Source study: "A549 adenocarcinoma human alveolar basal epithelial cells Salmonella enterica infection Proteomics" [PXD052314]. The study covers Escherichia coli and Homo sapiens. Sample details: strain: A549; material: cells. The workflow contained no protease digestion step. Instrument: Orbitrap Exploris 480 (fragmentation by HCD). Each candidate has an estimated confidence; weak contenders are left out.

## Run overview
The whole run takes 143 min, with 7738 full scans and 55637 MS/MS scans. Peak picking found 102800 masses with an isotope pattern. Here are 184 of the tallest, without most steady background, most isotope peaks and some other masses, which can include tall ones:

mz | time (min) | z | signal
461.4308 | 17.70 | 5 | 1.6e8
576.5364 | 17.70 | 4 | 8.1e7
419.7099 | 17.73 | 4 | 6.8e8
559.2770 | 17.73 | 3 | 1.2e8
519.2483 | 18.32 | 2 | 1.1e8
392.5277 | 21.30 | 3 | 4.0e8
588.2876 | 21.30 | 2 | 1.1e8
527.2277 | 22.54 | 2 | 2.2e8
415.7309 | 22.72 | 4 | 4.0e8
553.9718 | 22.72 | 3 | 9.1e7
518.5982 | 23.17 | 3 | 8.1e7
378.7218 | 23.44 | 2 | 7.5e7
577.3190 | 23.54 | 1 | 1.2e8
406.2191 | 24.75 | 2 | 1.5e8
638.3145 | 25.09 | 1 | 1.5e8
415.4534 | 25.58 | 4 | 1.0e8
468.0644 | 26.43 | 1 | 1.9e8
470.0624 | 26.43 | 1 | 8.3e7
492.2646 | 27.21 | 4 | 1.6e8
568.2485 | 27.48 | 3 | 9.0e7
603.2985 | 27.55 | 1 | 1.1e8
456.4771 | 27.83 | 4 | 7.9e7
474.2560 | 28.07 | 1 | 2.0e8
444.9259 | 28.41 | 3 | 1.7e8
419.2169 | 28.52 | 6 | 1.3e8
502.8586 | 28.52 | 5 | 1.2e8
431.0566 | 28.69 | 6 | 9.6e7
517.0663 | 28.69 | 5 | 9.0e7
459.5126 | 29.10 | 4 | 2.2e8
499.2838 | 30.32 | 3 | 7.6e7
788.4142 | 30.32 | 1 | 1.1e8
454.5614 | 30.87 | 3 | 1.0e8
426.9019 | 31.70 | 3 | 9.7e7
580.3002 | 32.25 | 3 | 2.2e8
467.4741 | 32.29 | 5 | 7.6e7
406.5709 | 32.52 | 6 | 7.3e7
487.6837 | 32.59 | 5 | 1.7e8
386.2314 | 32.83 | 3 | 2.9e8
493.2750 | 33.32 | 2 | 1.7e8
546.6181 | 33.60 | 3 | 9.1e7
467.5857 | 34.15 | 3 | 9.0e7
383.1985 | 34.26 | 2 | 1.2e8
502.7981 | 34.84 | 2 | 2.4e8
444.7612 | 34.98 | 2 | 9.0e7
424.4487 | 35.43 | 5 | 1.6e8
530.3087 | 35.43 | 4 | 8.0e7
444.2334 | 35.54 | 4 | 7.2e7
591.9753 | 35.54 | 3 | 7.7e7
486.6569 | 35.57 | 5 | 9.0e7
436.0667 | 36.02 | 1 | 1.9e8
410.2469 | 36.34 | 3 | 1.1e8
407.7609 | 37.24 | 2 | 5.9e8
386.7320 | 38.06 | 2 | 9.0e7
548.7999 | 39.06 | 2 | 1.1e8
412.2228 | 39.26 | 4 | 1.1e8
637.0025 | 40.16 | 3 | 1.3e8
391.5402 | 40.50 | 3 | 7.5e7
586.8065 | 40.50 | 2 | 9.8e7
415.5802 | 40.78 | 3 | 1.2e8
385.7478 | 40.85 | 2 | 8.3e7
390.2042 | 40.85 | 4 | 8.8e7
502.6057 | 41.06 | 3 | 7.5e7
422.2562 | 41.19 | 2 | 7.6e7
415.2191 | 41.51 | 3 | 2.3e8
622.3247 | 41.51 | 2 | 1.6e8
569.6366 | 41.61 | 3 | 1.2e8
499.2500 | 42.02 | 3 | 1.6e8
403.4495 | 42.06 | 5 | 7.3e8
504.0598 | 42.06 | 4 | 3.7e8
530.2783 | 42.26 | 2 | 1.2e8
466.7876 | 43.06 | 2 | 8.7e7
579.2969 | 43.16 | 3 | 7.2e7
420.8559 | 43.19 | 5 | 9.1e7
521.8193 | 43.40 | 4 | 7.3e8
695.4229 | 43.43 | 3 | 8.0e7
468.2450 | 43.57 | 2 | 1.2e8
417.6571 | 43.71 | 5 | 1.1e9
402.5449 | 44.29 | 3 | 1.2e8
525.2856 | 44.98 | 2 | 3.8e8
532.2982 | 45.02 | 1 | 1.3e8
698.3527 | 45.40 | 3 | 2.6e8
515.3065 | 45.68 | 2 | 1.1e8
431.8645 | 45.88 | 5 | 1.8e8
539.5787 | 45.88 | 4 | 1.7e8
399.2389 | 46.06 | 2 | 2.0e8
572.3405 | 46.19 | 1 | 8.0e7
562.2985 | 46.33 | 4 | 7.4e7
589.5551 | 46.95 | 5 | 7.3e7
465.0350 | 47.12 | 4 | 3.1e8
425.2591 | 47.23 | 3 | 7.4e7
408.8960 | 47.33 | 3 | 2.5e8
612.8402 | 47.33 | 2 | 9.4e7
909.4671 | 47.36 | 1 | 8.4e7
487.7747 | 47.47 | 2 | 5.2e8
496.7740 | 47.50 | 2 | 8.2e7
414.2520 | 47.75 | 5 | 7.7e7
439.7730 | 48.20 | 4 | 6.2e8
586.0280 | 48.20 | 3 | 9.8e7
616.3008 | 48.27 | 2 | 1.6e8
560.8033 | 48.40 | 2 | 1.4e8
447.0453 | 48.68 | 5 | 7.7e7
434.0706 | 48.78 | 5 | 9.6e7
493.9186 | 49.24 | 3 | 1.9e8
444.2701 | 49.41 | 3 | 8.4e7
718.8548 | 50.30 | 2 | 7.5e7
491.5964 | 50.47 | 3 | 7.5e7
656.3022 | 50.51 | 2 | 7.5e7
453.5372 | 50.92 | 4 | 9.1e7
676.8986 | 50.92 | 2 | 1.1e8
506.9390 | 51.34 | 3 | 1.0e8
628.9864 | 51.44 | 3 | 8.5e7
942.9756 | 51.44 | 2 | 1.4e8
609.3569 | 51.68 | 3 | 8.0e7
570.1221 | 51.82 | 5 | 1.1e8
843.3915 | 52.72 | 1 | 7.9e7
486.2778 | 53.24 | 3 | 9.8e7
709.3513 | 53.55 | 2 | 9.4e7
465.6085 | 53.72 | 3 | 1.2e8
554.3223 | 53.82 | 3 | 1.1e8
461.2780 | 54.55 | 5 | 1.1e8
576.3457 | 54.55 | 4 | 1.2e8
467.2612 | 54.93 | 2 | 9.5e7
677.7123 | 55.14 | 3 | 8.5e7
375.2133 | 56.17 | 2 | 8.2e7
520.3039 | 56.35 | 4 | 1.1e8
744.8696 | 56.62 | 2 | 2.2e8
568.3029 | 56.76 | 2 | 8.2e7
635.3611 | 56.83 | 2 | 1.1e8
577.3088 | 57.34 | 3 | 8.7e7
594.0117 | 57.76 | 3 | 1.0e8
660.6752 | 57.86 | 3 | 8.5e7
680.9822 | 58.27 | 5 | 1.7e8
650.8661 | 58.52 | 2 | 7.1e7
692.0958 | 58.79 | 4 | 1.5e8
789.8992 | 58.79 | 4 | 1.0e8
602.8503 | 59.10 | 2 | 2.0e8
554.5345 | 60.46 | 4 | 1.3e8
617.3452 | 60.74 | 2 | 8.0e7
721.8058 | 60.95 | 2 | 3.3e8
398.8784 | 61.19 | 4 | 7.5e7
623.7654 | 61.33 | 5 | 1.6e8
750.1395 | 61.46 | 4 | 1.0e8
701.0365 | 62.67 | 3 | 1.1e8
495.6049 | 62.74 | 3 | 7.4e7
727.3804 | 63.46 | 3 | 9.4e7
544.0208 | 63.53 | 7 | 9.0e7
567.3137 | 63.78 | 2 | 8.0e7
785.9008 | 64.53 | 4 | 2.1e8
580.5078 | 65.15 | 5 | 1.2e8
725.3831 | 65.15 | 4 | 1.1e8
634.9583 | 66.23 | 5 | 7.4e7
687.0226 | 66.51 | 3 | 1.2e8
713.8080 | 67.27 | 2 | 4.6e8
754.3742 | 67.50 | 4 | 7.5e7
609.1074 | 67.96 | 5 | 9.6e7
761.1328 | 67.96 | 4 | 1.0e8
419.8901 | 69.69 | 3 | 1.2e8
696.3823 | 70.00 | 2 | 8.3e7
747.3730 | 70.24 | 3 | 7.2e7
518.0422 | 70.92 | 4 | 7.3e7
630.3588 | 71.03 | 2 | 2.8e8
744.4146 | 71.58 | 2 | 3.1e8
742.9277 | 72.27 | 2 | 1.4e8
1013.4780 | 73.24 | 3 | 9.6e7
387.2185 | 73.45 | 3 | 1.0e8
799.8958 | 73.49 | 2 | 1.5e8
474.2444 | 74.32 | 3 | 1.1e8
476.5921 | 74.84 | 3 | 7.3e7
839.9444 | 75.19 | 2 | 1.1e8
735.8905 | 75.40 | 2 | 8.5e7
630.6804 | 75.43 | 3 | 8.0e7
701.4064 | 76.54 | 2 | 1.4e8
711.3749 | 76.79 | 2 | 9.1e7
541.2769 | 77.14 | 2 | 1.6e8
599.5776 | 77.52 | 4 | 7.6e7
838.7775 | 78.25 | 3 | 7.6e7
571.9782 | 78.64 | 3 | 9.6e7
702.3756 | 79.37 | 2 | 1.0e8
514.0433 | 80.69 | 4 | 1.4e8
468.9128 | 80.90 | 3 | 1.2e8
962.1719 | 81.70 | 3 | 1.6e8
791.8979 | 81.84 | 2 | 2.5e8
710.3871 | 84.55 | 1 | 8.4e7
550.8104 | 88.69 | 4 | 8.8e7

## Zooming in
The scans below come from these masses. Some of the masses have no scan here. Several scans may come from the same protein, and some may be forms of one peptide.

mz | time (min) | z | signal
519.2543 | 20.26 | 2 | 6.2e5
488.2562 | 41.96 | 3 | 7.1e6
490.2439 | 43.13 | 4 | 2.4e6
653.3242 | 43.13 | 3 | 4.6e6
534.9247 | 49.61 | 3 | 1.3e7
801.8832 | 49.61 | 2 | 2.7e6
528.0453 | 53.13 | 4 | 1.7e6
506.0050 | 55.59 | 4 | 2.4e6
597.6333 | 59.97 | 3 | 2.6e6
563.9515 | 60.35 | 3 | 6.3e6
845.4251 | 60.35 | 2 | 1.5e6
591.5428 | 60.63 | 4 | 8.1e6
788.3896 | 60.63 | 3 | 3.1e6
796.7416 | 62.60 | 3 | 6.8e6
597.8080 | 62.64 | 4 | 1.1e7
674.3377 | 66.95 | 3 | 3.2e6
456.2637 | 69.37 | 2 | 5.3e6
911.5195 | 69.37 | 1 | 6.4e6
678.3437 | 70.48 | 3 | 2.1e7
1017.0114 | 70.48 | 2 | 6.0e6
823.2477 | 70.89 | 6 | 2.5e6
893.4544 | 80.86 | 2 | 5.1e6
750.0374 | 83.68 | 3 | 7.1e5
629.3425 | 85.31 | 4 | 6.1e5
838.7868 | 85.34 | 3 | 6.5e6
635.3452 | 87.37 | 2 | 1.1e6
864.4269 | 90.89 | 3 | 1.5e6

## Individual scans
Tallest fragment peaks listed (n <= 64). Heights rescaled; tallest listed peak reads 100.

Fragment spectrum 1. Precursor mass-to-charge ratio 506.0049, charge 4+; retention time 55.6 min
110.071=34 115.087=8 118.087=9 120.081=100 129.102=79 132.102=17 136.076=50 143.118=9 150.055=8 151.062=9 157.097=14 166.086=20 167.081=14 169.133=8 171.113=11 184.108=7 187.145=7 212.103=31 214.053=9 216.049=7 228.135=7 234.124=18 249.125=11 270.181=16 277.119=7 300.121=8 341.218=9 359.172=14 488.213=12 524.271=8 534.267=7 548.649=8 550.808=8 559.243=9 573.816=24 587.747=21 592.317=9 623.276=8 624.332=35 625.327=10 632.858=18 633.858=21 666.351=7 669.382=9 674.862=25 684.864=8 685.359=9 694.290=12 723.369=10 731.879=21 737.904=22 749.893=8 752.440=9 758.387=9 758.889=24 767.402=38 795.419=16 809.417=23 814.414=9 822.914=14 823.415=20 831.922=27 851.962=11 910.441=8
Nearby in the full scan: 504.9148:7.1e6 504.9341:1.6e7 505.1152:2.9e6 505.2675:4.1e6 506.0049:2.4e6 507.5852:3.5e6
Fragment assignments: y1 +F (166.086) | y8(2+) (524.271) | y9(2+) +V (573.816) | y10(2+) +T (624.332) | y11(2+) +T (674.862) | y12(2+) +N (731.879) | y13(2+) +A (767.402) | y14(2+) +E (831.922) | b2 +PN (212.103) | b3 +F (359.172) | b4 +E (488.213) | b5 +A (559.243) | y11-17(2+) (666.351) | y12-17(2+) (723.369) | y13-18(2+) (758.387) | y13-17(2+) (758.889) | y14-18(2+) (822.914) | y14-17(2+) (823.415) | a2 (184.108) | int VG-28 (129.102) | int VG (157.097) | int FE-28 (249.125) | int FE (277.119) | immonium H (110.071) | immonium F (120.081)
Interpretation: PNFEANTTVGRIRFHDF
Match confidence: very strong, 99%
From: Peroxiredoxin-6 (PRDX6, P30041)

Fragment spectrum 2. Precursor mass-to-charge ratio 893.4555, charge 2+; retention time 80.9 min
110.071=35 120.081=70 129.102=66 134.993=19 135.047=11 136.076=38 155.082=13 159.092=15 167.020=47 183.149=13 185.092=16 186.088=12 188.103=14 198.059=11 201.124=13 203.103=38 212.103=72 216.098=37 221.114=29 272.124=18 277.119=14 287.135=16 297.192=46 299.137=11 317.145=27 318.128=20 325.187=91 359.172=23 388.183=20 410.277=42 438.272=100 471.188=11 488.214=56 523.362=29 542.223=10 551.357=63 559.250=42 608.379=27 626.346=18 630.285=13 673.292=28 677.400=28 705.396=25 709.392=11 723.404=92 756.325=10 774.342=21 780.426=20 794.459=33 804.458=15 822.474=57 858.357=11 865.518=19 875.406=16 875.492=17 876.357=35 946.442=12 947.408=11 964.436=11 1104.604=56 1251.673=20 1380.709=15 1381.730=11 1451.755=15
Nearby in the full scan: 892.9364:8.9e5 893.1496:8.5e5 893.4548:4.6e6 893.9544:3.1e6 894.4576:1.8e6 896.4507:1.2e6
Fragment assignments: y2 +TT (221.114) | y9 (964.436) | b2 +PG (155.082) | b3 +G (212.103) | b4 +L (325.187) | b5 +L (438.272) | b6 +L (551.357) | b7 +G (608.379) | b8 +D (723.404) | b9 +V (822.474) | b12 +APN (1104.604) | b13 +F (1251.673) | b14 +E (1380.709) | b15 +A (1451.755) | y2-18 (203.103) | y3-18 (317.145) | y3-17 (318.128) | y4-18 (388.183) | y9-17 (947.408) | b8-18 (705.396) | b9-18 (804.458) | b10-18 (875.492) | a4 (297.192) | a5 (410.277) | a6 (523.362) | int AN (186.088) | int NT-28 (188.103) | int NT (216.098) | int GDV (272.124) | int FE (277.119) | int ANT (287.135) | int PNF (359.172) | int PNFE (488.214) | int PNFEA (559.250) | int PNFEAN (673.292) | immonium F (120.081)
Interpretation: PGGLLLGDVAPNFEANTT
Match confidence: very strong, 99%
From: Peroxiredoxin-6 (PRDX6, P30041)

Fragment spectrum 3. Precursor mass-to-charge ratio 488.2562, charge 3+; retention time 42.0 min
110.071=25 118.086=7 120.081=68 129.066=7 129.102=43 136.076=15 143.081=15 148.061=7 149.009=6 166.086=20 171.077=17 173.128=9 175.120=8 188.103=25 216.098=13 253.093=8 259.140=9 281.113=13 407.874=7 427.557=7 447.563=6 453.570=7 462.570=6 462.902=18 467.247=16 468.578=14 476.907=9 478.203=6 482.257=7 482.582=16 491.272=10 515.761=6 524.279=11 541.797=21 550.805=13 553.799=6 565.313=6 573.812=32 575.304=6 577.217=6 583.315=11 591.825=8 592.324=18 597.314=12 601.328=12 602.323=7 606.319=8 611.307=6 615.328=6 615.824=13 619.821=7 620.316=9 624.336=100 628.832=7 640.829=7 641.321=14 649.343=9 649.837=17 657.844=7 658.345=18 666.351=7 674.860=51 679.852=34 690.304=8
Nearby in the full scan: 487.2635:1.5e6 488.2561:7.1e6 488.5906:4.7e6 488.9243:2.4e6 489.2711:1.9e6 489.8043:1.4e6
Relative to scan 1, the neutral mass is about 558.24 Da lighter. Shared peaks include scan 1's y1, y8(2+), y9(2+), y10(2+) and y11(2+).
Fragment assignments: y1 +F (166.086) | y2 +D (281.113) | y8(2+) (524.279) | y9(2+) +V (573.812) | y10(2+) +T (624.336) | y11(2+) +T (674.860) | b2 +NT (216.098) | b10(2+) (591.825) | b11(2+) +D (649.343) | y8-17(2+) (515.761) | y10-18(2+) (615.328) | y10-17(2+) (615.824) | y11-17(2+) (666.351) | b10-17(2+) (583.315) | b11-17(2+) (640.829) | a2 (188.103) | prec-18(3+) (482.257) | prec-17(3+) (482.582) | int HD (253.093) | immonium H (110.071) | immonium F (120.081)
Interpretation: NTTVGRIRFHDF
Match confidence: very strong, 98%
From: Peroxiredoxin-6 (PRDX6, P30041)

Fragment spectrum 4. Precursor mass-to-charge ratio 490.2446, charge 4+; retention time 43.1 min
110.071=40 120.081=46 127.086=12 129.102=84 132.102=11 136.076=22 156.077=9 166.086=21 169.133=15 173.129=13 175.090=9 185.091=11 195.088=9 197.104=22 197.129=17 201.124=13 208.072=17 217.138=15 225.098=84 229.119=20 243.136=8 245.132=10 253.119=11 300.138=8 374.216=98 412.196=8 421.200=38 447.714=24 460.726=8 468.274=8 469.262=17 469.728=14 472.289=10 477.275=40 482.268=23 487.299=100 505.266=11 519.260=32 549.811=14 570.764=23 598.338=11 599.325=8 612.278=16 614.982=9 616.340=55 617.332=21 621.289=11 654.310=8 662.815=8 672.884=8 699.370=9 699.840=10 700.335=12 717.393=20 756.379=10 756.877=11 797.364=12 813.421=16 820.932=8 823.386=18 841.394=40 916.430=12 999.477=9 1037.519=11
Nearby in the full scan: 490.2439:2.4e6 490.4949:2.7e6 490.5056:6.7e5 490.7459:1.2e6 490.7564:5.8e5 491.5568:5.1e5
Fragment assignments: y4 (374.216) | y5 +L (487.299) | y6 +E (616.340) | y7 +T (717.393) | b2 +SH (225.098) | b7 (841.394) | b7(2+) (421.200) | b8(2+) +P (469.728) | b9 +V (1037.519) | b9(2+) (519.260) | b10(2+) +C (570.764) | b11(2+) +T (621.289) | y6-18 (598.338) | y7-18 (699.370) | b7-18 (823.386) | b7-18(2+) (412.196) | b8-18(2+) (460.726) | b11-18(2+) (612.278) | b12-18(2+) (662.815) | a2 (197.104) | int PV-28 (169.133) | int PV (197.129) | int EL (243.136) | int PVC (300.138) | immonium H (110.071) | immonium F (120.081)
Interpretation: SHPRDFTPVCTTELGRAA
Match confidence: very strong, 99%
From: Peroxiredoxin-6 (PRDX6, P30041)

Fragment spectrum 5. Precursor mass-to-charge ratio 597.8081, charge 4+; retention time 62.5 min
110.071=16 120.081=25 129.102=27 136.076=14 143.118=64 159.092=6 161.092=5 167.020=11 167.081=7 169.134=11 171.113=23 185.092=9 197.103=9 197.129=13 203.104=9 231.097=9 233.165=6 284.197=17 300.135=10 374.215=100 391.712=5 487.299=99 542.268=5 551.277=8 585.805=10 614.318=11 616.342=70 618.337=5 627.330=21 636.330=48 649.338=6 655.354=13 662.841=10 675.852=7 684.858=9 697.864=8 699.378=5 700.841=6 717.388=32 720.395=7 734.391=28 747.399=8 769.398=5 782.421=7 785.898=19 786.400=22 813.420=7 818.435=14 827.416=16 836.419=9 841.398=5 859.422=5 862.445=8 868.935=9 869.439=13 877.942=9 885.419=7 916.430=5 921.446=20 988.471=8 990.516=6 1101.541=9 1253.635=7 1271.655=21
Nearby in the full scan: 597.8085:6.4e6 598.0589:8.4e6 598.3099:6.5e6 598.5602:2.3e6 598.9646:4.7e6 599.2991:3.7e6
Against scan 4, this peptide measures about 430.25 Da heavier. Recurring here: scan 4's y4, y5, y6 and y7. Moved by the same mass, divided by the ion's charge: that scan's b2 to 655.354 (b6 here), b7 to 1271.655 (b11 here), b7(2+) to 636.330 (b11(2+) here), b8(2+) to 684.858 (b12(2+) here), b9(2+) to 734.391 (b13(2+) here).
Fragment assignments: y2 +AA (161.092) | y4 +GR (374.215) | y5 +L (487.299) | y6 +E (616.342) | y7 +T (717.388) | y8 +T (818.435) | y9 +C (921.446) | b2 +GI (171.113) | b3 +L (284.197) | b6 +FSH (655.354) | b10(2+) (585.805) | b11 +T (1271.655) | b11(2+) (636.330) | b12(2+) +P (684.858) | b13(2+) +V (734.391) | b14(2+) +C (785.898) | b15(2+) +T (836.419) | y7-18 (699.378) | b11-18 (1253.635) | b11-18(2+) (627.330) | b12-18(2+) (675.852) | b15-18(2+) (827.416) | b16-18(2+) (877.942) | a2 (143.118) | int PV-28 (169.134) | int TT-18 (185.092) | int PV (197.129) | int TT (203.104) | int TE (231.097) | immonium H (110.071) | immonium F (120.081) | b14(2+)+i (786.400)
Interpretation: GILFSHPRDFTPVCTTELGRAA
Match confidence: very strong, 99%
From: Peroxiredoxin-6 (PRDX6, P30041)

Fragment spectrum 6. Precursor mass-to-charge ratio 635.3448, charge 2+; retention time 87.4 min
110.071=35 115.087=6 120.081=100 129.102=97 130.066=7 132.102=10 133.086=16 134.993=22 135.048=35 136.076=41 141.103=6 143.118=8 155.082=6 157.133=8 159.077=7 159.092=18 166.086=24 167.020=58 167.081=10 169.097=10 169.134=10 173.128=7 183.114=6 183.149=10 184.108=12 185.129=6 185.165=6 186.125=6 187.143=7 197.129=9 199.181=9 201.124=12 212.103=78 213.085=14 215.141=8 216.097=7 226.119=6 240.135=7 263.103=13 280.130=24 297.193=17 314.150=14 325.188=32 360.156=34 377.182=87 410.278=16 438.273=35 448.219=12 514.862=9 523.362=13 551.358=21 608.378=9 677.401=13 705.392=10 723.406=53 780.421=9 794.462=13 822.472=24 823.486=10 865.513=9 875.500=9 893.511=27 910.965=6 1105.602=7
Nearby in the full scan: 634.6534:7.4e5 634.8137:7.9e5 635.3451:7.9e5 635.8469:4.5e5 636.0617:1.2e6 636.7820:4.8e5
Relative to scan 2, this peptide measures about 516.22 Da lighter. Shared peaks include scan 2's b2, b3, b4, b5, b6, b7, b8 and b9. Moved by the same mass: that scan's y9 to 448.219 (y4 here).
Fragment assignments: y1 +F (166.086) | y2 +N (280.130) | y3 +P (377.182) | y4 +A (448.219) | b2 +PG (155.082) | b3 +G (212.103) | b4 +L (325.188) | b5 +L (438.273) | b6 +L (551.358) | b7 +G (608.378) | b8 +D (723.406) | b9 +V (822.472) | b10 +A (893.511) | y2-17 (263.103) | y3-17 (360.156) | b8-18 (705.392) | b10-18 (875.500) | a3 (184.108) | a4 (297.193) | a5 (410.278) | a6 (523.362) | a10 (865.513) | int AP-28 (141.103) | int AP (169.097) | immonium F (120.081)
Interpretation: PGGLLLGDVAPNF
Match confidence: very strong, 99%
From: Peroxiredoxin-6 (PRDX6, P30041)

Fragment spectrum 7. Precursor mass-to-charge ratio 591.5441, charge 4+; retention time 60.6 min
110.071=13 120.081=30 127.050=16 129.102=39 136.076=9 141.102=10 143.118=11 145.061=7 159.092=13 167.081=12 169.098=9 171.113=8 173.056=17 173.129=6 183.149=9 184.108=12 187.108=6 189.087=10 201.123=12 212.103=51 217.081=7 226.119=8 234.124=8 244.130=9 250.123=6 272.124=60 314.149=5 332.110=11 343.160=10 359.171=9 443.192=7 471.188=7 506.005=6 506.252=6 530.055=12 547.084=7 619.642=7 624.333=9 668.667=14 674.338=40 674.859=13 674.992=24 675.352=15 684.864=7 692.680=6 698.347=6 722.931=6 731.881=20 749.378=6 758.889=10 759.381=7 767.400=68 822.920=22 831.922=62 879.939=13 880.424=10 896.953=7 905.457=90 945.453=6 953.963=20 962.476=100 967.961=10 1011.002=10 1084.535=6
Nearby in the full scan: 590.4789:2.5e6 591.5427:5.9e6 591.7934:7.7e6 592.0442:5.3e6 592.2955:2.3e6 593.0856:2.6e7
Against scan 1, the neutral mass is about 342.16 Da heavier. Recurring here: scan 1's y10(2+), y11(2+), y12(2+), y13(2+) and y14(2+).
Fragment assignments: y10(2+) (624.333) | y11(2+) +T (674.859) | y12(2+) +N (731.881) | y13(2+) +A (767.400) | y14(2+) +E (831.922) | y15(2+) +F (905.457) | y16(2+) +N (962.476) | y17(2+) +P (1011.002) | y17(3+) (674.338) | b2 +GD (173.056) | b3 +V (272.124) | b4 +A (343.160) | y13-17(2+) (758.889) | y14-18(2+) (822.920) | y16-17(2+) (953.963) | a2 (145.061) | a3 (244.130) | int AP-28 (141.102) | int VA-28 (143.118) | int AP (169.098) | int VA (171.113) | int TV-28 (173.129) | int PN-28 (184.108) | int TV (201.123) | int PN (212.103) | int PNF (359.171) | immonium H (110.071) | immonium F (120.081)
Interpretation: GDVAPNFEANTTVGRIRFHDF
Match confidence: very strong, 99%
From: Peroxiredoxin-6 (PRDX6, P30041)

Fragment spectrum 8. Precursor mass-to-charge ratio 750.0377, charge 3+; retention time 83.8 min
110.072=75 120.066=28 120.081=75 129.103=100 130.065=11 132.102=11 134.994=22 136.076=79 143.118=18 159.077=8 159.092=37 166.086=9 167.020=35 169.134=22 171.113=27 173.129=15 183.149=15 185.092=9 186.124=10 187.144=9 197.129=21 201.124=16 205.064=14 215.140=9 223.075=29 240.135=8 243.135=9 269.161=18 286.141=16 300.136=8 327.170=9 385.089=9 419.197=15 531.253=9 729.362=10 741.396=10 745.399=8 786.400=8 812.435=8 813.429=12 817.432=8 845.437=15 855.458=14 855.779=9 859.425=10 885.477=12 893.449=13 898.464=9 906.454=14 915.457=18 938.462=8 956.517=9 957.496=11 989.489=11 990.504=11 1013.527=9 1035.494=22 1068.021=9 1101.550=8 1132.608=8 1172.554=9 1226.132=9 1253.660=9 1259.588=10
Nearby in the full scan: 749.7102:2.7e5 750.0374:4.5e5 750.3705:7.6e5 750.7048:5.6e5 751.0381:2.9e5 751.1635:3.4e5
Fragment assignments: y1 +T (120.066) | y2 +C (223.075) | y4 +PV (419.197) | y9 (1035.494) | y10 +H (1172.554) | y11 +S (1259.588) | y15(2+) (845.437) | y16(2+) +W (938.462) | b2 +LG (171.113) | b3 +D (286.141) | b7 (729.362) | b16(2+) (915.457) | b18(2+) +PV (1013.527) | y2-18 (205.064) | b16-18(2+) (906.454) | a2 (143.118) | int PV-28 (169.134) | int PV (197.129) | int PVC (300.136) | immonium H (110.072) | immonium F (120.081) | immonium W (159.092)
Interpretation: LGDSWGILFSHPRDFTPVCT
Match confidence: strong, 90%
From: Peroxiredoxin-6 (PRDX6, P30041)

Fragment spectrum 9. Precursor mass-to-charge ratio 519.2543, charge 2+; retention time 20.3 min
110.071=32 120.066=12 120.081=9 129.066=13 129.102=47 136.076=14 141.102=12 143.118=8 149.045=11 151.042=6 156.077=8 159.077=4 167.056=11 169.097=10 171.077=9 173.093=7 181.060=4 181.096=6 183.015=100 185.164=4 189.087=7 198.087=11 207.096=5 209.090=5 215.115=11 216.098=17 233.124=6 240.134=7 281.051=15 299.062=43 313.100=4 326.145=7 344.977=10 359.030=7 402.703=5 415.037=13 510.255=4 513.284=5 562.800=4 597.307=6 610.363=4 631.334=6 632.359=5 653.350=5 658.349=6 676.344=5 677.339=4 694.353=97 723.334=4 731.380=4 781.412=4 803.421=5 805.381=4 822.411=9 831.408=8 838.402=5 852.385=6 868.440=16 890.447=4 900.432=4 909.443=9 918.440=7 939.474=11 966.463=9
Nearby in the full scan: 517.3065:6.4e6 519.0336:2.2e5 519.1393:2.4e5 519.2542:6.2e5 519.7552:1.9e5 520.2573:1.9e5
Fragment assignments: y1 +T (120.066) | y2 +S (207.096) | y6 (694.353) | y7 +Q (822.411) | y8 +S (909.443) | y9 +G (966.463) | b2 +AG (129.066) | b3 +S (216.098) | b6 +QPR (597.307) | b8 +FS (831.408) | b9 +S (918.440) | y2-18 (189.087) | y6-18 (676.344) | y7-17 (805.381) | y7-18(2+) (402.703) | b3-18 (198.087) | b4-18 (326.145) | b9-18 (900.432) | a8 (803.421) | a9 (890.447) | prec-18(2+) (510.255) | immonium F (120.081)
Interpretation: AGSQPRFSST
Match confidence: very strong, 99%
From: Alpha-ketoglutarate-dependent dioxygenase FTO (FTO, Q9C0B1)

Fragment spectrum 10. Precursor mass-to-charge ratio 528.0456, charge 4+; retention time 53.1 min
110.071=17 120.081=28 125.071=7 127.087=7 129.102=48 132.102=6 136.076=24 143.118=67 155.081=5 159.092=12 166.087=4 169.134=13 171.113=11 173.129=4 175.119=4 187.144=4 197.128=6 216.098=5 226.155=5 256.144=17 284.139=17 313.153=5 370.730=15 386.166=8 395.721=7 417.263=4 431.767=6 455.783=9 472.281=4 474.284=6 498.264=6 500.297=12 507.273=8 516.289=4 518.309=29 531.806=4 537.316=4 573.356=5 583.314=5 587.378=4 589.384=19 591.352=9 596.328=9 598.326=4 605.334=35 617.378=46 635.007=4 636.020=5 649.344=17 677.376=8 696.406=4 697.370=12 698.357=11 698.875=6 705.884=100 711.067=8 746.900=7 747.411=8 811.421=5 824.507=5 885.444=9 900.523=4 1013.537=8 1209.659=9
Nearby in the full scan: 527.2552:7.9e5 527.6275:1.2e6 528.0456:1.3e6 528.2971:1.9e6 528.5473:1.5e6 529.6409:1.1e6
Fragment assignments: y3 +HTE (386.166) | y8 (885.444) | y9 +K (1013.537) | y9(2+) (507.273) | y11 +PV (1209.659) | y11(2+) (605.334) | y13(2+) +PW (746.900) | y13(3+) (498.264) | b3 +RLF (417.263) | b4 +T (518.309) | b5 +V (617.378) | y11-18(2+) (596.328) | b2-17(2+) (127.087) | b4-18 (500.297) | a5 (589.384) | immonium H (110.071) | immonium F (120.081) | immonium W (159.092)
Interpretation: RLFTVPWPVKGSNIKHTE
Match confidence: strong, 90%
From: Alpha-ketoglutarate-dependent dioxygenase FTO (FTO, Q9C0B1)

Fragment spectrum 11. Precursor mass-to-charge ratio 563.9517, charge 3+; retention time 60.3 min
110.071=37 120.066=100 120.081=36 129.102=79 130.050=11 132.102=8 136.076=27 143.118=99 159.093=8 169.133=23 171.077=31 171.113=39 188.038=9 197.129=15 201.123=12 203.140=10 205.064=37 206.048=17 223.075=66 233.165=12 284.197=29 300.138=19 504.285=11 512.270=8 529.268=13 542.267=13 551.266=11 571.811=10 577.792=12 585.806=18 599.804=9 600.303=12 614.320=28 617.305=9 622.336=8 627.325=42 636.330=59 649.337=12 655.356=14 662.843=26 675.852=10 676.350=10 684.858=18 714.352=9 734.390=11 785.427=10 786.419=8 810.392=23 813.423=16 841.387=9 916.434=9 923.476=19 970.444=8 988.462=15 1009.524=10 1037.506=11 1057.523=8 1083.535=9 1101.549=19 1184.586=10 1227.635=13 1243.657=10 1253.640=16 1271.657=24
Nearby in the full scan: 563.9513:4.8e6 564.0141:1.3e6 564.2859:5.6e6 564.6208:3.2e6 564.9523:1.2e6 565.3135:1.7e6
Against scan 8, the neutral mass is about 558.26 Da lighter. Recurring here: scan 8's y1 and y2. Shifted by that mass, divided by the ion's charge: scan 8's b16(2+) to 636.330 (b11(2+) here), b18(2+) to 734.390 (b13(2+) here).
Fragment assignments: y1 +T (120.066) | y2 +C (223.075) | b2 +GI (171.113) | b3 +L (284.197) | b6 +FSH (655.356) | b9(2+) +PRD (512.270) | b10(2+) +F (585.806) | b11 +T (1271.657) | b11(2+) (636.330) | b12(2+) +P (684.858) | b13(2+) +V (734.390) | y2-18 (205.064) | b11-18 (1253.640) | b11-18(2+) (627.325) | b12-18(2+) (675.852) | a2 (143.118) | a11 (1243.657) | int PV-28 (169.133) | int PV (197.129) | int PVC (300.138) | int PRDFT (617.305) | int PRDFTP (714.352) | immonium H (110.071) | immonium F (120.081) | b12-18(2+)+i (676.350)
Interpretation: GILFSHPRDFTPVCT
Match confidence: very strong, 99%
From: Peroxiredoxin-6 (PRDX6, P30041)

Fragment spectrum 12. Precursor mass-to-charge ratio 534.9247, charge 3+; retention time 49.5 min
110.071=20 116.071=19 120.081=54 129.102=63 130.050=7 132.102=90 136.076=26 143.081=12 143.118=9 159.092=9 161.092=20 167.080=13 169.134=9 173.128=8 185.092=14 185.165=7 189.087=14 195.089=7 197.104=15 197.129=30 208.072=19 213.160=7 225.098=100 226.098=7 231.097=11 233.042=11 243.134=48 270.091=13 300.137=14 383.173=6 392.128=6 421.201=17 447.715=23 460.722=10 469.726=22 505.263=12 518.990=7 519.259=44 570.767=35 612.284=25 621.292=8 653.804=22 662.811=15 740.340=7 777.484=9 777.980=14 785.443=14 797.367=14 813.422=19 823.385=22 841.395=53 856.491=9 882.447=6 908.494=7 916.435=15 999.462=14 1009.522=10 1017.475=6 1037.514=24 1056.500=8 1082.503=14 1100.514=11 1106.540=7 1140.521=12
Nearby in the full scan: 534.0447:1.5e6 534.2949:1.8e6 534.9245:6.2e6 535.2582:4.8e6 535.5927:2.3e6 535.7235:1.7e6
Relative to scan 4, this peptide measures about 355.20 Da lighter. Shared peaks include that scan's b2, b7, b7(2+), b8(2+), b9, b9(2+), b10(2+) and b11(2+). Moved by the same mass: scan 4's y5 to 132.102 (y1 here).
Fragment assignments: y1 +L (132.102) | b2 +SH (225.098) | b6 (740.340) | b7 +T (841.395) | b7(2+) (421.201) | b8(2+) +P (469.726) | b9 +V (1037.514) | b9(2+) (519.259) | b10 +C (1140.521) | b10(2+) (570.767) | b11(2+) +T (621.292) | y2-18 (243.134) | b7-18 (823.385) | b8-18(2+) (460.722) | b11-18(2+) (612.284) | b12-18(2+) (662.811) | a2 (197.104) | a9 (1009.522) | int PV-28 (169.134) | int PV (197.129) | int TE (231.097) | int PVC (300.137) | immonium H (110.071) | immonium F (120.081)
Interpretation: SHPRDFTPVCTTEL
Match confidence: very strong, 99%
From: Peroxiredoxin-6 (PRDX6, P30041)

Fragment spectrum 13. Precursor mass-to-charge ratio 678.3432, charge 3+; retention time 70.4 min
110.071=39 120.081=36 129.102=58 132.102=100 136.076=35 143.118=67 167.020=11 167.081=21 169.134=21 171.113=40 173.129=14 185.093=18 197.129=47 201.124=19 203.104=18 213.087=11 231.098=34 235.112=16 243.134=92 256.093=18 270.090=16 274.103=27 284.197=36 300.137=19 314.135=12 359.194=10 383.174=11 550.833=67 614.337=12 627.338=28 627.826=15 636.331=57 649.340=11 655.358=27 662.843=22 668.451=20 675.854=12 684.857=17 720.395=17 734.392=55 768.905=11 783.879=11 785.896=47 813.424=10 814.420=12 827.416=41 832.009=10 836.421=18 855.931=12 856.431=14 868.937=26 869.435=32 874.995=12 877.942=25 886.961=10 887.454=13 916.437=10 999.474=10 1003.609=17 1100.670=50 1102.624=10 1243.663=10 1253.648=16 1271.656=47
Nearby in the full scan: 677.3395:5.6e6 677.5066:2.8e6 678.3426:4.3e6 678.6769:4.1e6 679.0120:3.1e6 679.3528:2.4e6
Against scan 11, this peptide measures about 343.17 Da heavier. The peaks in common include that scan's b2, b3, b6, b11, b11(2+), b12(2+) and b13(2+).
Fragment assignments: y1 +L (132.102) | b2 +GI (171.113) | b3 +L (284.197) | b6 +FSH (655.358) | b11 (1271.656) | b11(2+) (636.331) | b12(2+) +P (684.857) | b13(2+) +V (734.392) | b14(2+) +C (785.896) | b15(2+) +T (836.421) | y2-18 (243.134) | b11-18 (1253.648) | b12-18(2+) (675.854) | b15-18(2+) (827.416) | b16-18(2+) (877.942) | a2 (143.118) | a11 (1243.663) | int PV-28 (169.134) | int TT-18 (185.093) | int PV (197.129) | int TT (203.104) | int TE-18 (213.087) | int TE (231.098) | int PVC (300.137) | immonium H (110.071) | immonium F (120.081)
Interpretation: GILFSHPRDFTPVCTTEL
Match confidence: very strong, 99%
From: Peroxiredoxin-6 (PRDX6, P30041)

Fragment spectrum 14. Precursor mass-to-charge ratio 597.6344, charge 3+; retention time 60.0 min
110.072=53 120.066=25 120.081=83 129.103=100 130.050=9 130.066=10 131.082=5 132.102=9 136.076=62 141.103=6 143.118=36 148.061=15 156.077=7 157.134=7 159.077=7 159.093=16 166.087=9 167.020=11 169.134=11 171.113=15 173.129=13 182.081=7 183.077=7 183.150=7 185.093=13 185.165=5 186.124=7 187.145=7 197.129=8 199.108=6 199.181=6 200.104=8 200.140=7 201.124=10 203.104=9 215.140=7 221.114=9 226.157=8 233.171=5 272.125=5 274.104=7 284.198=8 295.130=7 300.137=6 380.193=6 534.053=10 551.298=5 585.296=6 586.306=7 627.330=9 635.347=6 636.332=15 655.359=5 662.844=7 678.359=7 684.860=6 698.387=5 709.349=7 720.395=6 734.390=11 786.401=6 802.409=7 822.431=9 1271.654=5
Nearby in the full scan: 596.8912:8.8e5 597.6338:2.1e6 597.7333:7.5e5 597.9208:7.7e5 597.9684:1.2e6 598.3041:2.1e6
Against scan 11, this peptide measures about 101.05 Da heavier. Shared peaks include that scan's b2, b3, b6, b11, b11(2+), b12(2+), b13(2+) and y1.
Fragment assignments: y1 +T (120.066) | y2 +T (221.114) | b2 +GI (171.113) | b3 +L (284.198) | b6 +FSH (655.359) | b11 (1271.654) | b11(2+) (636.332) | b12(2+) +P (684.860) | b13(2+) +V (734.390) | y2-18 (203.104) | b11-18(2+) (627.330) | a2 (143.118) | int PVC (300.137) | immonium H (110.072) | immonium F (120.081)
Interpretation: GILFSHPRDFTPVCTT
Match confidence: very strong, 99%
From: Peroxiredoxin-6 (PRDX6, P30041)

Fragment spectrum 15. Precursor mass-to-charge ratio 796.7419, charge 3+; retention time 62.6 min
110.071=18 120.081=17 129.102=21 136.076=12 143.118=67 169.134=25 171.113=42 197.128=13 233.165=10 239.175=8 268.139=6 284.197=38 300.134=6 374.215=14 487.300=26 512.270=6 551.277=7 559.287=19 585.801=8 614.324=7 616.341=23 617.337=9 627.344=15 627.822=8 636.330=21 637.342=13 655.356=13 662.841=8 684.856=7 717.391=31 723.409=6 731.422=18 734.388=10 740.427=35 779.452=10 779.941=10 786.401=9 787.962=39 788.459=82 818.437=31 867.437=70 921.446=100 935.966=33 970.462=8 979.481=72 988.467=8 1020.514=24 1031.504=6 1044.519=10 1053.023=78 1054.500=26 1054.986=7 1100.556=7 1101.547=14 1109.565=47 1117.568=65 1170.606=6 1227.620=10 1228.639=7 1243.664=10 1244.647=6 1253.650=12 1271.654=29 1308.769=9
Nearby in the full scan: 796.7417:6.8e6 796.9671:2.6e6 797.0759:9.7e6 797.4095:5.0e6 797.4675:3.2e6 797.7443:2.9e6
Same neutral mass as scan 5, at another charge and at about the same time. Recurring here: scan 5's b12(2+), b13(2+), y4, y5, y6, y7, y8 and y9.
Fragment assignments: y4 (374.215) | y5 +L (487.300) | y6 +E (616.341) | y7 +T (717.391) | y8 +T (818.437) | y9 +C (921.446) | y10 +V (1020.514) | y11 +P (1117.568) | y11(2+) (559.287) | y16(2+) (867.437) | y17(2+) +H (935.966) | y18(2+) +S (979.481) | y19(2+) +F (1053.023) | y20(2+) +L (1109.565) | b2 +GI (171.113) | b3 +L (284.197) | b6 +FSH (655.356) | b9(2+) +PRD (512.270) | b10 +F (1170.606) | b10(2+) (585.801) | b11 +T (1271.654) | b11(2+) (636.330) | b12(2+) +P (684.856) | b13(2+) +V (734.388) | b6-18 (637.342) | b11-18 (1253.650) | b11-17(2+) (627.822) | a2 (143.118) | a11 (1243.664) | int PV-28 (169.134) | int PV (197.128) | immonium H (110.071) | immonium F (120.081)
Interpretation: GILFSHPRDFTPVCTTELGRAA
Match confidence: very strong, 99%
From: Peroxiredoxin-6 (PRDX6, P30041)

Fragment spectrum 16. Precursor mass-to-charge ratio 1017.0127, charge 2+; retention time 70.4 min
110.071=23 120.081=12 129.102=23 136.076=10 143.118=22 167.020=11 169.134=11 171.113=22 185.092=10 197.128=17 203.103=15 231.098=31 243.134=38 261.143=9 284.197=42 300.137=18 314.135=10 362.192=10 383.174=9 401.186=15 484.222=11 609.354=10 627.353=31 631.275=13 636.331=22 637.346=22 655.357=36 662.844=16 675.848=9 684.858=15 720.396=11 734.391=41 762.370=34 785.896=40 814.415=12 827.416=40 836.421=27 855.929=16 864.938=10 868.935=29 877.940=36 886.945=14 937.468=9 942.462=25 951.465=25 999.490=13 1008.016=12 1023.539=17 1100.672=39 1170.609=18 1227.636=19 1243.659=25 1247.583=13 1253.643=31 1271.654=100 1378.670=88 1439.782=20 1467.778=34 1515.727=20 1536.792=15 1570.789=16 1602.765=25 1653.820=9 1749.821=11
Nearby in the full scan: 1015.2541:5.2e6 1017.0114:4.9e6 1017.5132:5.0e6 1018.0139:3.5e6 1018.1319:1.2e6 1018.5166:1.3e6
Same neutral mass as scan 13, in a different charge state and at about the same time. The peaks in common include that scan's b3, b6, b11, b11(2+), b12(2+), b13(2+), b14(2+) and b15(2+).
Fragment assignments: y2 +EL (261.143) | y3 +T (362.192) | y7 (762.370) | y12 (1378.670) | y13 +H (1515.727) | y14 +S (1602.765) | y15 +F (1749.821) | b2 +GI (171.113) | b3 +L (284.197) | b6 +FSH (655.357) | b9 +PRD (1023.539) | b10 +F (1170.609) | b11 +T (1271.654) | b11(2+) (636.331) | b12(2+) +P (684.858) | b13 +V (1467.778) | b13(2+) (734.391) | b14 +C (1570.789) | b14(2+) (785.896) | b15(2+) +T (836.421) | b16(2+) +T (886.945) | b17(2+) +E (951.465) | y2-18 (243.134) | b6-18 (637.346) | b11-18 (1253.643) | b12-18(2+) (675.848) | b15-18 (1653.820) | b15-18(2+) (827.416) | b16-18(2+) (877.940) | b17-18(2+) (942.462) | a2 (143.118) | a11 (1243.659) | a13 (1439.782) | prec-18(2+) (1008.016) | int PV-28 (169.134) | int TT-18 (185.092) | int PV (197.128) | int TT (203.103) | int TE (231.098) | int PVC (300.137) | int TPVC (401.186) | int PVCTTE (631.275) | immonium H (110.071) | immonium F (120.081)
Interpretation: GILFSHPRDFTPVCTTEL
Match confidence: very strong, 99%
From: Peroxiredoxin-6 (PRDX6, P30041)

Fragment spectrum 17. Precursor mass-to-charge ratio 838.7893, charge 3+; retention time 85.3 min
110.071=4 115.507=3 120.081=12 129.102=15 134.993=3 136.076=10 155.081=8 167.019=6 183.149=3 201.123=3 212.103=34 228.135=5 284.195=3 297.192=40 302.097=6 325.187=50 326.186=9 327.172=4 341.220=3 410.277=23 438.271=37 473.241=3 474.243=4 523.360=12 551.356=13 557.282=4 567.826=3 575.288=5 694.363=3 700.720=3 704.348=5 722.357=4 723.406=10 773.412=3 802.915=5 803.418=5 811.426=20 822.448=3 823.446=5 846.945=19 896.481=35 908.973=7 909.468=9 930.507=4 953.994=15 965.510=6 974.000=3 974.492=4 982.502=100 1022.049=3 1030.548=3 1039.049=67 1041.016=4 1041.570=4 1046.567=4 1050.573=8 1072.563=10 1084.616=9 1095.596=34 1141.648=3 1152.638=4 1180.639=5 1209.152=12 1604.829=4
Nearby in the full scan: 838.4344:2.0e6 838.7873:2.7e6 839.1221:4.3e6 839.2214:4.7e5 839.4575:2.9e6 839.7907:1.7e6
Compared with scan 2, this peptide measures about 728.45 Da heavier. Recurring here: scan 2's b2, b3, b4, b5, b6 and b8.
Fragment assignments: y10(2+) (567.826) | y14(2+) (811.426) | y15(2+) +A (846.945) | y16(2+) +V (896.481) | y17(2+) +D (953.994) | y18(2+) +G (982.502) | y19(2+) +L (1039.049) | y20(2+) +L (1095.596) | y22(2+) +GL (1180.639) | y23(2+) +G (1209.152) | b2 +PG (155.081) | b3 +G (212.103) | b4 +L (325.187) | b5 +L (438.271) | b6 +L (551.356) | b8 +GD (723.406) | y9-17 (1046.567) | y14-17 (1604.829) | y14-17(2+) (802.915) | a4 (297.192) | a5 (410.277) | a6 (523.360) | int TV (201.123) | int GGL (228.135) | int GLL (284.195) | int GGLL (341.220) | immonium F (120.081) | y14-17(2+)+i (803.418)
Interpretation: PGGLLLGDVAPNFEANTTVGRIRF
Match confidence: strong, 90%
From: Peroxiredoxin-6 (PRDX6, P30041)

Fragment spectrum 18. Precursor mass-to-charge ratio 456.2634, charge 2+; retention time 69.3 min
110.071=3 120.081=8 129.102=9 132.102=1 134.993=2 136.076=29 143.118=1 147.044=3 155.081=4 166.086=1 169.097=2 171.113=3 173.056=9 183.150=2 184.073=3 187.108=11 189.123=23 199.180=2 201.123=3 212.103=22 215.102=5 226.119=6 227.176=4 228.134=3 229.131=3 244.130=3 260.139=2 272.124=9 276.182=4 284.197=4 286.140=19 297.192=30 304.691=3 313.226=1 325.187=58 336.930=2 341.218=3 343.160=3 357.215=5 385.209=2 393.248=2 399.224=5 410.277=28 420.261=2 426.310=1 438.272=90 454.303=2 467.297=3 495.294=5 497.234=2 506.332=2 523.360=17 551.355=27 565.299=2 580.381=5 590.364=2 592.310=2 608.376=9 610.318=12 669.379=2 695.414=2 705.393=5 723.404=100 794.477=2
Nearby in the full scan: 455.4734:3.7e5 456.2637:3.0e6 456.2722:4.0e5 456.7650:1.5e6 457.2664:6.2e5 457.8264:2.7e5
Relative to scan 6, the neutral mass is about 358.16 Da lighter. The peaks in common include scan 6's b2, b3, b4, b5, b6, b7 and b8.
Fragment assignments: y2 +VA (189.123) | b2 +PG (155.081) | b3 +G (212.103) | b4 +L (325.187) | b5 +L (438.272) | b6 +L (551.355) | b7 +G (608.376) | b8 +D (723.404) | y2-18 (171.113) | y3-18 (286.140) | y4-18 (343.160) | b5-18 (420.261) | b7-18 (590.364) | b8-18 (705.393) | a4 (297.192) | a5 (410.277) | a6 (523.360) | a7 (580.381) | a8 (695.414) | int GD (173.056) | int DV-28 (187.108) | int LL-28 (199.180) | int DV (215.102) | int LL (227.176) | int GGL (228.134) | int GDV (272.124) | int GLL (284.197) | int GGLL (341.218) | int LGDV (385.209) | int LLGD (399.224)
Interpretation: PGGLLLGDVA
Match confidence: very strong, 99%
From: Peroxiredoxin-6 (PRDX6, P30041)

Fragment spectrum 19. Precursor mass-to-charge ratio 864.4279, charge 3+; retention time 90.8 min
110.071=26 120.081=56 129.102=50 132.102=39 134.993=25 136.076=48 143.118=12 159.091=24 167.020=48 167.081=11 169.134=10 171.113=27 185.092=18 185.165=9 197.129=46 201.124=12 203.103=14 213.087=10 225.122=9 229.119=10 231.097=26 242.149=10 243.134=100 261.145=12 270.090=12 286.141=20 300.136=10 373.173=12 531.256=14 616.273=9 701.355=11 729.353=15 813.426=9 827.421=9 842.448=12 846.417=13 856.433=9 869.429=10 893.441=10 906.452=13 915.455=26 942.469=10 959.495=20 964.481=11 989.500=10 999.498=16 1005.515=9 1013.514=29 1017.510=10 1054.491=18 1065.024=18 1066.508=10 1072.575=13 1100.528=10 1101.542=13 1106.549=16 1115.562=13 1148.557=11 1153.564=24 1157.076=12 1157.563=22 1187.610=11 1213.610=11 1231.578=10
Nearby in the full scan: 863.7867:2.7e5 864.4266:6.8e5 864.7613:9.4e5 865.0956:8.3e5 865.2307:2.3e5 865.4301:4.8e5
Against scan 8, this peptide measures about 343.17 Da heavier. The peaks in common include that scan's b2, b3, b7, b16(2+) and b18(2+).
Fragment assignments: y1 +L (132.102) | y2 +E (261.145) | y20(2+) (1153.564) | b2 +LG (171.113) | b3 +D (286.141) | b4 +S (373.173) | b6 +WG (616.273) | b7 +I (729.353) | b8 +L (842.448) | b9 +F (989.500) | b11 +SH (1213.610) | b16(2+) (915.455) | b18(2+) +PV (1013.514) | b19(2+) +C (1065.024) | b20(2+) +T (1115.562) | y2-18 (243.134) | y19-17(2+) (1101.542) | b16-18(2+) (906.452) | b20-18(2+) (1106.549) | b21-18(2+) (1157.076) | b21-17(2+) (1157.563) | a2 (143.118) | int PV-28 (169.134) | int TT-18 (185.092) | int PV (197.129) | int TT (203.103) | int TE-18 (213.087) | int TE (231.097) | int PVC (300.136) | immonium H (110.071) | immonium F (120.081) | immonium W (159.091)
Interpretation: LGDSWGILFSHPRDFTPVCTTEL
Match confidence: very strong, 99%
From: Peroxiredoxin-6 (PRDX6, P30041)

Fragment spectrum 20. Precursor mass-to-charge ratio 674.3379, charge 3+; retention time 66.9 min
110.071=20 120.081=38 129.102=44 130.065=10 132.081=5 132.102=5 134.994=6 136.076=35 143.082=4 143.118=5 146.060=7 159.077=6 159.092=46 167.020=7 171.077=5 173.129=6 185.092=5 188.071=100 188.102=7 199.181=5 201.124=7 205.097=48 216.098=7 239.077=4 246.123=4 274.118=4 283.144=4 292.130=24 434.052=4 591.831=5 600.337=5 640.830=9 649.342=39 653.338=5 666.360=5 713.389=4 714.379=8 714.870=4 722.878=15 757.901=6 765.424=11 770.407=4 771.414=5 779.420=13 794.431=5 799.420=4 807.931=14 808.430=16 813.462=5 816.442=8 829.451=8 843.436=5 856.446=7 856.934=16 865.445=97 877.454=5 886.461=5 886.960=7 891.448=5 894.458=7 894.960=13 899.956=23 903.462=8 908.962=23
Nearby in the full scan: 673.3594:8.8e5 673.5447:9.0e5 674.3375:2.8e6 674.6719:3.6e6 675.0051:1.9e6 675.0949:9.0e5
Relative to scan 3, this peptide measures about 558.25 Da heavier. Recurring here: that scan's b2, b10(2+) and b11(2+). Moved by the same mass, divided by the ion's charge: scan 3's y10(2+) to 903.462 (y15(2+) here).
Fragment assignments: y1 +W (205.097) | y2 +S (292.130) | y15(2+) (903.462) | b2 +NT (216.098) | b10(2+) (591.831) | b11(2+) +D (649.342) | b12(2+) +F (722.878) | b13(2+) +L (779.420) | b14(2+) +G (807.931) | b15(2+) +D (865.445) | b16(2+) +S (908.962) | y2-18 (274.118) | y15-18(2+) (894.458) | b11-17(2+) (640.830) | b13-18(2+) (770.407) | b14-17(2+) (799.420) | b15-18(2+) (856.446) | b15-17(2+) (856.934) | b16-18(2+) (899.956) | a2 (188.102) | int TV-28 (173.129) | int TV (201.124) | immonium H (110.071) | immonium F (120.081) | immonium W (159.092) | b14(2+)+i (808.430) | y15-18(2+)+i (894.960)
Interpretation: NTTVGRIRFHDFLGDSW
Match confidence: very strong, 99%
From: Peroxiredoxin-6 (PRDX6, P30041)

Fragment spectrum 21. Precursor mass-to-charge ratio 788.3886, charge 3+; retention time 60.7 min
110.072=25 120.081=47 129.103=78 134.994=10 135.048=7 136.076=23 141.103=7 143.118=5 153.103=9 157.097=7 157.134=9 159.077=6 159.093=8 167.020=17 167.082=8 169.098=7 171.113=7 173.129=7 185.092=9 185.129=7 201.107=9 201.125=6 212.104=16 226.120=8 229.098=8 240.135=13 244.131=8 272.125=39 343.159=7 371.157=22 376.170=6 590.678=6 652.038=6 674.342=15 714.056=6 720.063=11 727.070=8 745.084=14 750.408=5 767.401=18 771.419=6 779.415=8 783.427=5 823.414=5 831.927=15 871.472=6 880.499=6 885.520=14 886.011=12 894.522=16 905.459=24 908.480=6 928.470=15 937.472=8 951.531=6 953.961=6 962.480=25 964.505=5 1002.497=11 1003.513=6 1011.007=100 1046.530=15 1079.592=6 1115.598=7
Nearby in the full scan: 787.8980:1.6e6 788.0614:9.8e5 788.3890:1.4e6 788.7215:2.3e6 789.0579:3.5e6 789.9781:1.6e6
The same neutral mass as scan 7, in a different charge state and at about the same time. Recurring here: that scan's b3, b4, y13(2+), y14(2+), y15(2+), y16(2+) and y17(2+).
Fragment assignments: y13(2+) (767.401) | y14(2+) +E (831.927) | y15(2+) +F (905.459) | y16(2+) +N (962.480) | y17(2+) +P (1011.007) | y18(2+) +A (1046.530) | b3 +GDV (272.125) | b4 +A (343.159) | y14-17(2+) (823.414) | y16-17(2+) (953.961) | y17-17(2+) (1002.497) | b18-18(2+) (964.505) | a3 (244.131) | int VG-28 (129.103) | int AP-28 (141.103) | int VA-28 (143.118) | int VG (157.097) | int AP (169.098) | int VA (171.113) | int TV-28 (173.129) | int TV (201.125) | int PN (212.104) | immonium H (110.072) | immonium F (120.081)
Interpretation: GDVAPNFEANTTVGRIRFHDF
Match confidence: strong, 90%
From: Peroxiredoxin-6 (PRDX6, P30041)

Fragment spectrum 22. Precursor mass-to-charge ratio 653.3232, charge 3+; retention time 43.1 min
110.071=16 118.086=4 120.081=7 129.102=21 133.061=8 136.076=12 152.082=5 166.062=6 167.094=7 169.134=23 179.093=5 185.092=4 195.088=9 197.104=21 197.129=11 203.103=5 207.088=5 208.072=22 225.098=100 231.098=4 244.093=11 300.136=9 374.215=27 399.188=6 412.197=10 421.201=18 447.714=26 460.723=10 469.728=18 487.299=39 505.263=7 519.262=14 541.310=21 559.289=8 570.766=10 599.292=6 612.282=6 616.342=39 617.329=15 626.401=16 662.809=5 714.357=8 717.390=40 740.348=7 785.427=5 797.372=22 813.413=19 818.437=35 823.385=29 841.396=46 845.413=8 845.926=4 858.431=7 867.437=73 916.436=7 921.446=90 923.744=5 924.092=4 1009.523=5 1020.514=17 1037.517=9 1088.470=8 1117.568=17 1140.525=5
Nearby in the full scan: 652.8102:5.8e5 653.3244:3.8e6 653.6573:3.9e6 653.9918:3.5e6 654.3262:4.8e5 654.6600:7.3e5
Same neutral mass as scan 4, at another charge and at about the same time. Shared peaks include that scan's b8(2+), b9, b9(2+), b10(2+), y4, y5, y6 and y7.
Fragment assignments: y4 (374.215) | y5 +L (487.299) | y6 +E (616.342) | y7 +T (717.390) | y8 +T (818.437) | y9 +C (921.446) | y10 +V (1020.514) | y11 +P (1117.568) | y11(2+) (559.289) | y16(2+) (867.437) | b2 +SH (225.098) | b6 (740.348) | b7 +T (841.396) | b7(2+) (421.201) | b8(2+) +P (469.728) | b9 +V (1037.517) | b9(2+) (519.262) | b10 +C (1140.525) | b10(2+) (570.766) | y16-18(2+) (858.431) | b2-18 (207.088) | b7-18 (823.385) | b7-18(2+) (412.197) | b8-18(2+) (460.723) | b11-18(2+) (612.282) | b12-18(2+) (662.809) | a2 (197.104) | a9 (1009.523) | int PV-28 (169.134) | int TT-18 (185.092) | int PV (197.129) | int TT (203.103) | int TE (231.098) | int PVC (300.136) | int PRDFTP (714.357) | immonium H (110.071) | immonium F (120.081)
Interpretation: SHPRDFTPVCTTELGRAA
Match confidence: very strong, 99%
From: Peroxiredoxin-6 (PRDX6, P30041)

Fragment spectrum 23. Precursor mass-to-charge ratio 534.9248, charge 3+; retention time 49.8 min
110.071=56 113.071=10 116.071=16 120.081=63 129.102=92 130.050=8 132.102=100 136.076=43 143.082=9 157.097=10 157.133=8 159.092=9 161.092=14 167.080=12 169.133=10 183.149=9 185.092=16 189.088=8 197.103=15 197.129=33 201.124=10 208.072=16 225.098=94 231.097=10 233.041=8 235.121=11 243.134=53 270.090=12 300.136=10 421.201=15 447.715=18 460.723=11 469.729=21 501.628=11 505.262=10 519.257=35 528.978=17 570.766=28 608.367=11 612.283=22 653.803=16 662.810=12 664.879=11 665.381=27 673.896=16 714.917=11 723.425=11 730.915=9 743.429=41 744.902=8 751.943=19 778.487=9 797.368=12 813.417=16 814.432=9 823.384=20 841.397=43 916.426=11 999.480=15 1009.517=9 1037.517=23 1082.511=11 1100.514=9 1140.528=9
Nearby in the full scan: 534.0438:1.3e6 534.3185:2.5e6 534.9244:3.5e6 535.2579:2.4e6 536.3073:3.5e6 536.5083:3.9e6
The same precursor as scan 12 and at about the same time. The peaks in common include that scan's b7, b7(2+), b8(2+), b9, b9(2+), b10, b10(2+) and y1.
Fragment assignments: y1 +L (132.102) | b2 +SH (225.098) | b7 (841.397) | b7(2+) (421.201) | b8(2+) +P (469.729) | b9 +V (1037.517) | b9(2+) (519.257) | b10 +C (1140.528) | b10(2+) (570.766) | y2-18 (243.134) | b7-18 (823.384) | b8-18(2+) (460.723) | b11-18(2+) (612.283) | b12-18(2+) (662.810) | a2 (197.103) | a9 (1009.517) | int PV-28 (169.133) | int PV (197.129) | int TE (231.097) | int HP (235.121) | int PVC (300.136) | immonium H (110.071) | immonium F (120.081)
Interpretation: SHPRDFTPVCTTEL
Match confidence: strong, 90%
From: Peroxiredoxin-6 (PRDX6, P30041)

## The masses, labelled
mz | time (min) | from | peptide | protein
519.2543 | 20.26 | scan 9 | AGSQPRFSST | FTO
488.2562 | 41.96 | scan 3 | NTTVGRIRFHDF | PRDX6
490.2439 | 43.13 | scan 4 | SHPRDFTPVCTTELGRAA | PRDX6
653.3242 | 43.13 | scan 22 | SHPRDFTPVCTTELGRAA | PRDX6
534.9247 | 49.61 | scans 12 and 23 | SHPRDFTPVCTTEL | PRDX6
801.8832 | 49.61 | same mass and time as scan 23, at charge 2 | SHPRDFTPVCTTEL | PRDX6
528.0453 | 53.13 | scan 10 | RLFTVPWPVKGSNIKHTE | FTO
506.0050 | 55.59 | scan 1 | PNFEANTTVGRIRFHDF | PRDX6
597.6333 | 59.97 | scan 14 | GILFSHPRDFTPVCTT | PRDX6
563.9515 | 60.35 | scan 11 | GILFSHPRDFTPVCT | PRDX6
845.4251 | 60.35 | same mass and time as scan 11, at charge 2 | GILFSHPRDFTPVCT | PRDX6
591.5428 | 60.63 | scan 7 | GDVAPNFEANTTVGRIRFHDF | PRDX6
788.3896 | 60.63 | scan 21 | GDVAPNFEANTTVGRIRFHDF | PRDX6
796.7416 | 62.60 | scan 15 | GILFSHPRDFTPVCTTELGRAA | PRDX6
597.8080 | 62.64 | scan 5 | GILFSHPRDFTPVCTTELGRAA | PRDX6
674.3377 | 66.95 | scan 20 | NTTVGRIRFHDFLGDSW | PRDX6
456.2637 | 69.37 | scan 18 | PGGLLLGDVA | PRDX6
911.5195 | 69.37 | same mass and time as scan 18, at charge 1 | PGGLLLGDVA | PRDX6
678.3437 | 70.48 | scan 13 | GILFSHPRDFTPVCTTEL | PRDX6
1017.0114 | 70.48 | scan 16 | GILFSHPRDFTPVCTTEL | PRDX6
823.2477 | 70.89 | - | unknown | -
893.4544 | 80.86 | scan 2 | PGGLLLGDVAPNFEANTT | PRDX6
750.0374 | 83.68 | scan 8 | LGDSWGILFSHPRDFTPVCT | PRDX6
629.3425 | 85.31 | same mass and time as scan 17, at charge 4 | PGGLLLGDVAPNFEANTTVGRIRF | PRDX6
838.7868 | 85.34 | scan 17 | PGGLLLGDVAPNFEANTTVGRIRF | PRDX6
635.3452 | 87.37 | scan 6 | PGGLLLGDVAPNF | PRDX6
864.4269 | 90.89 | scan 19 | LGDSWGILFSHPRDFTPVCTTEL | PRDX6

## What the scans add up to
- Scans 1, 2, 3, 4, 5, 6, 7, 8, 11, 12, 13, 14, 15, 16, 17, 18, 19, 20, 21, 22 and 23: 16 peptides of Peroxiredoxin-6 (PRDX6, P30041). These scans cover residues 2-55 of its 224 residues.
- Scans 9 and 10: 2 peptides of Alpha-ketoglutarate-dependent dioxygenase FTO (FTO, Q9C0B1). These scans cover residues 112-129 and 311-320 of its 505 residues.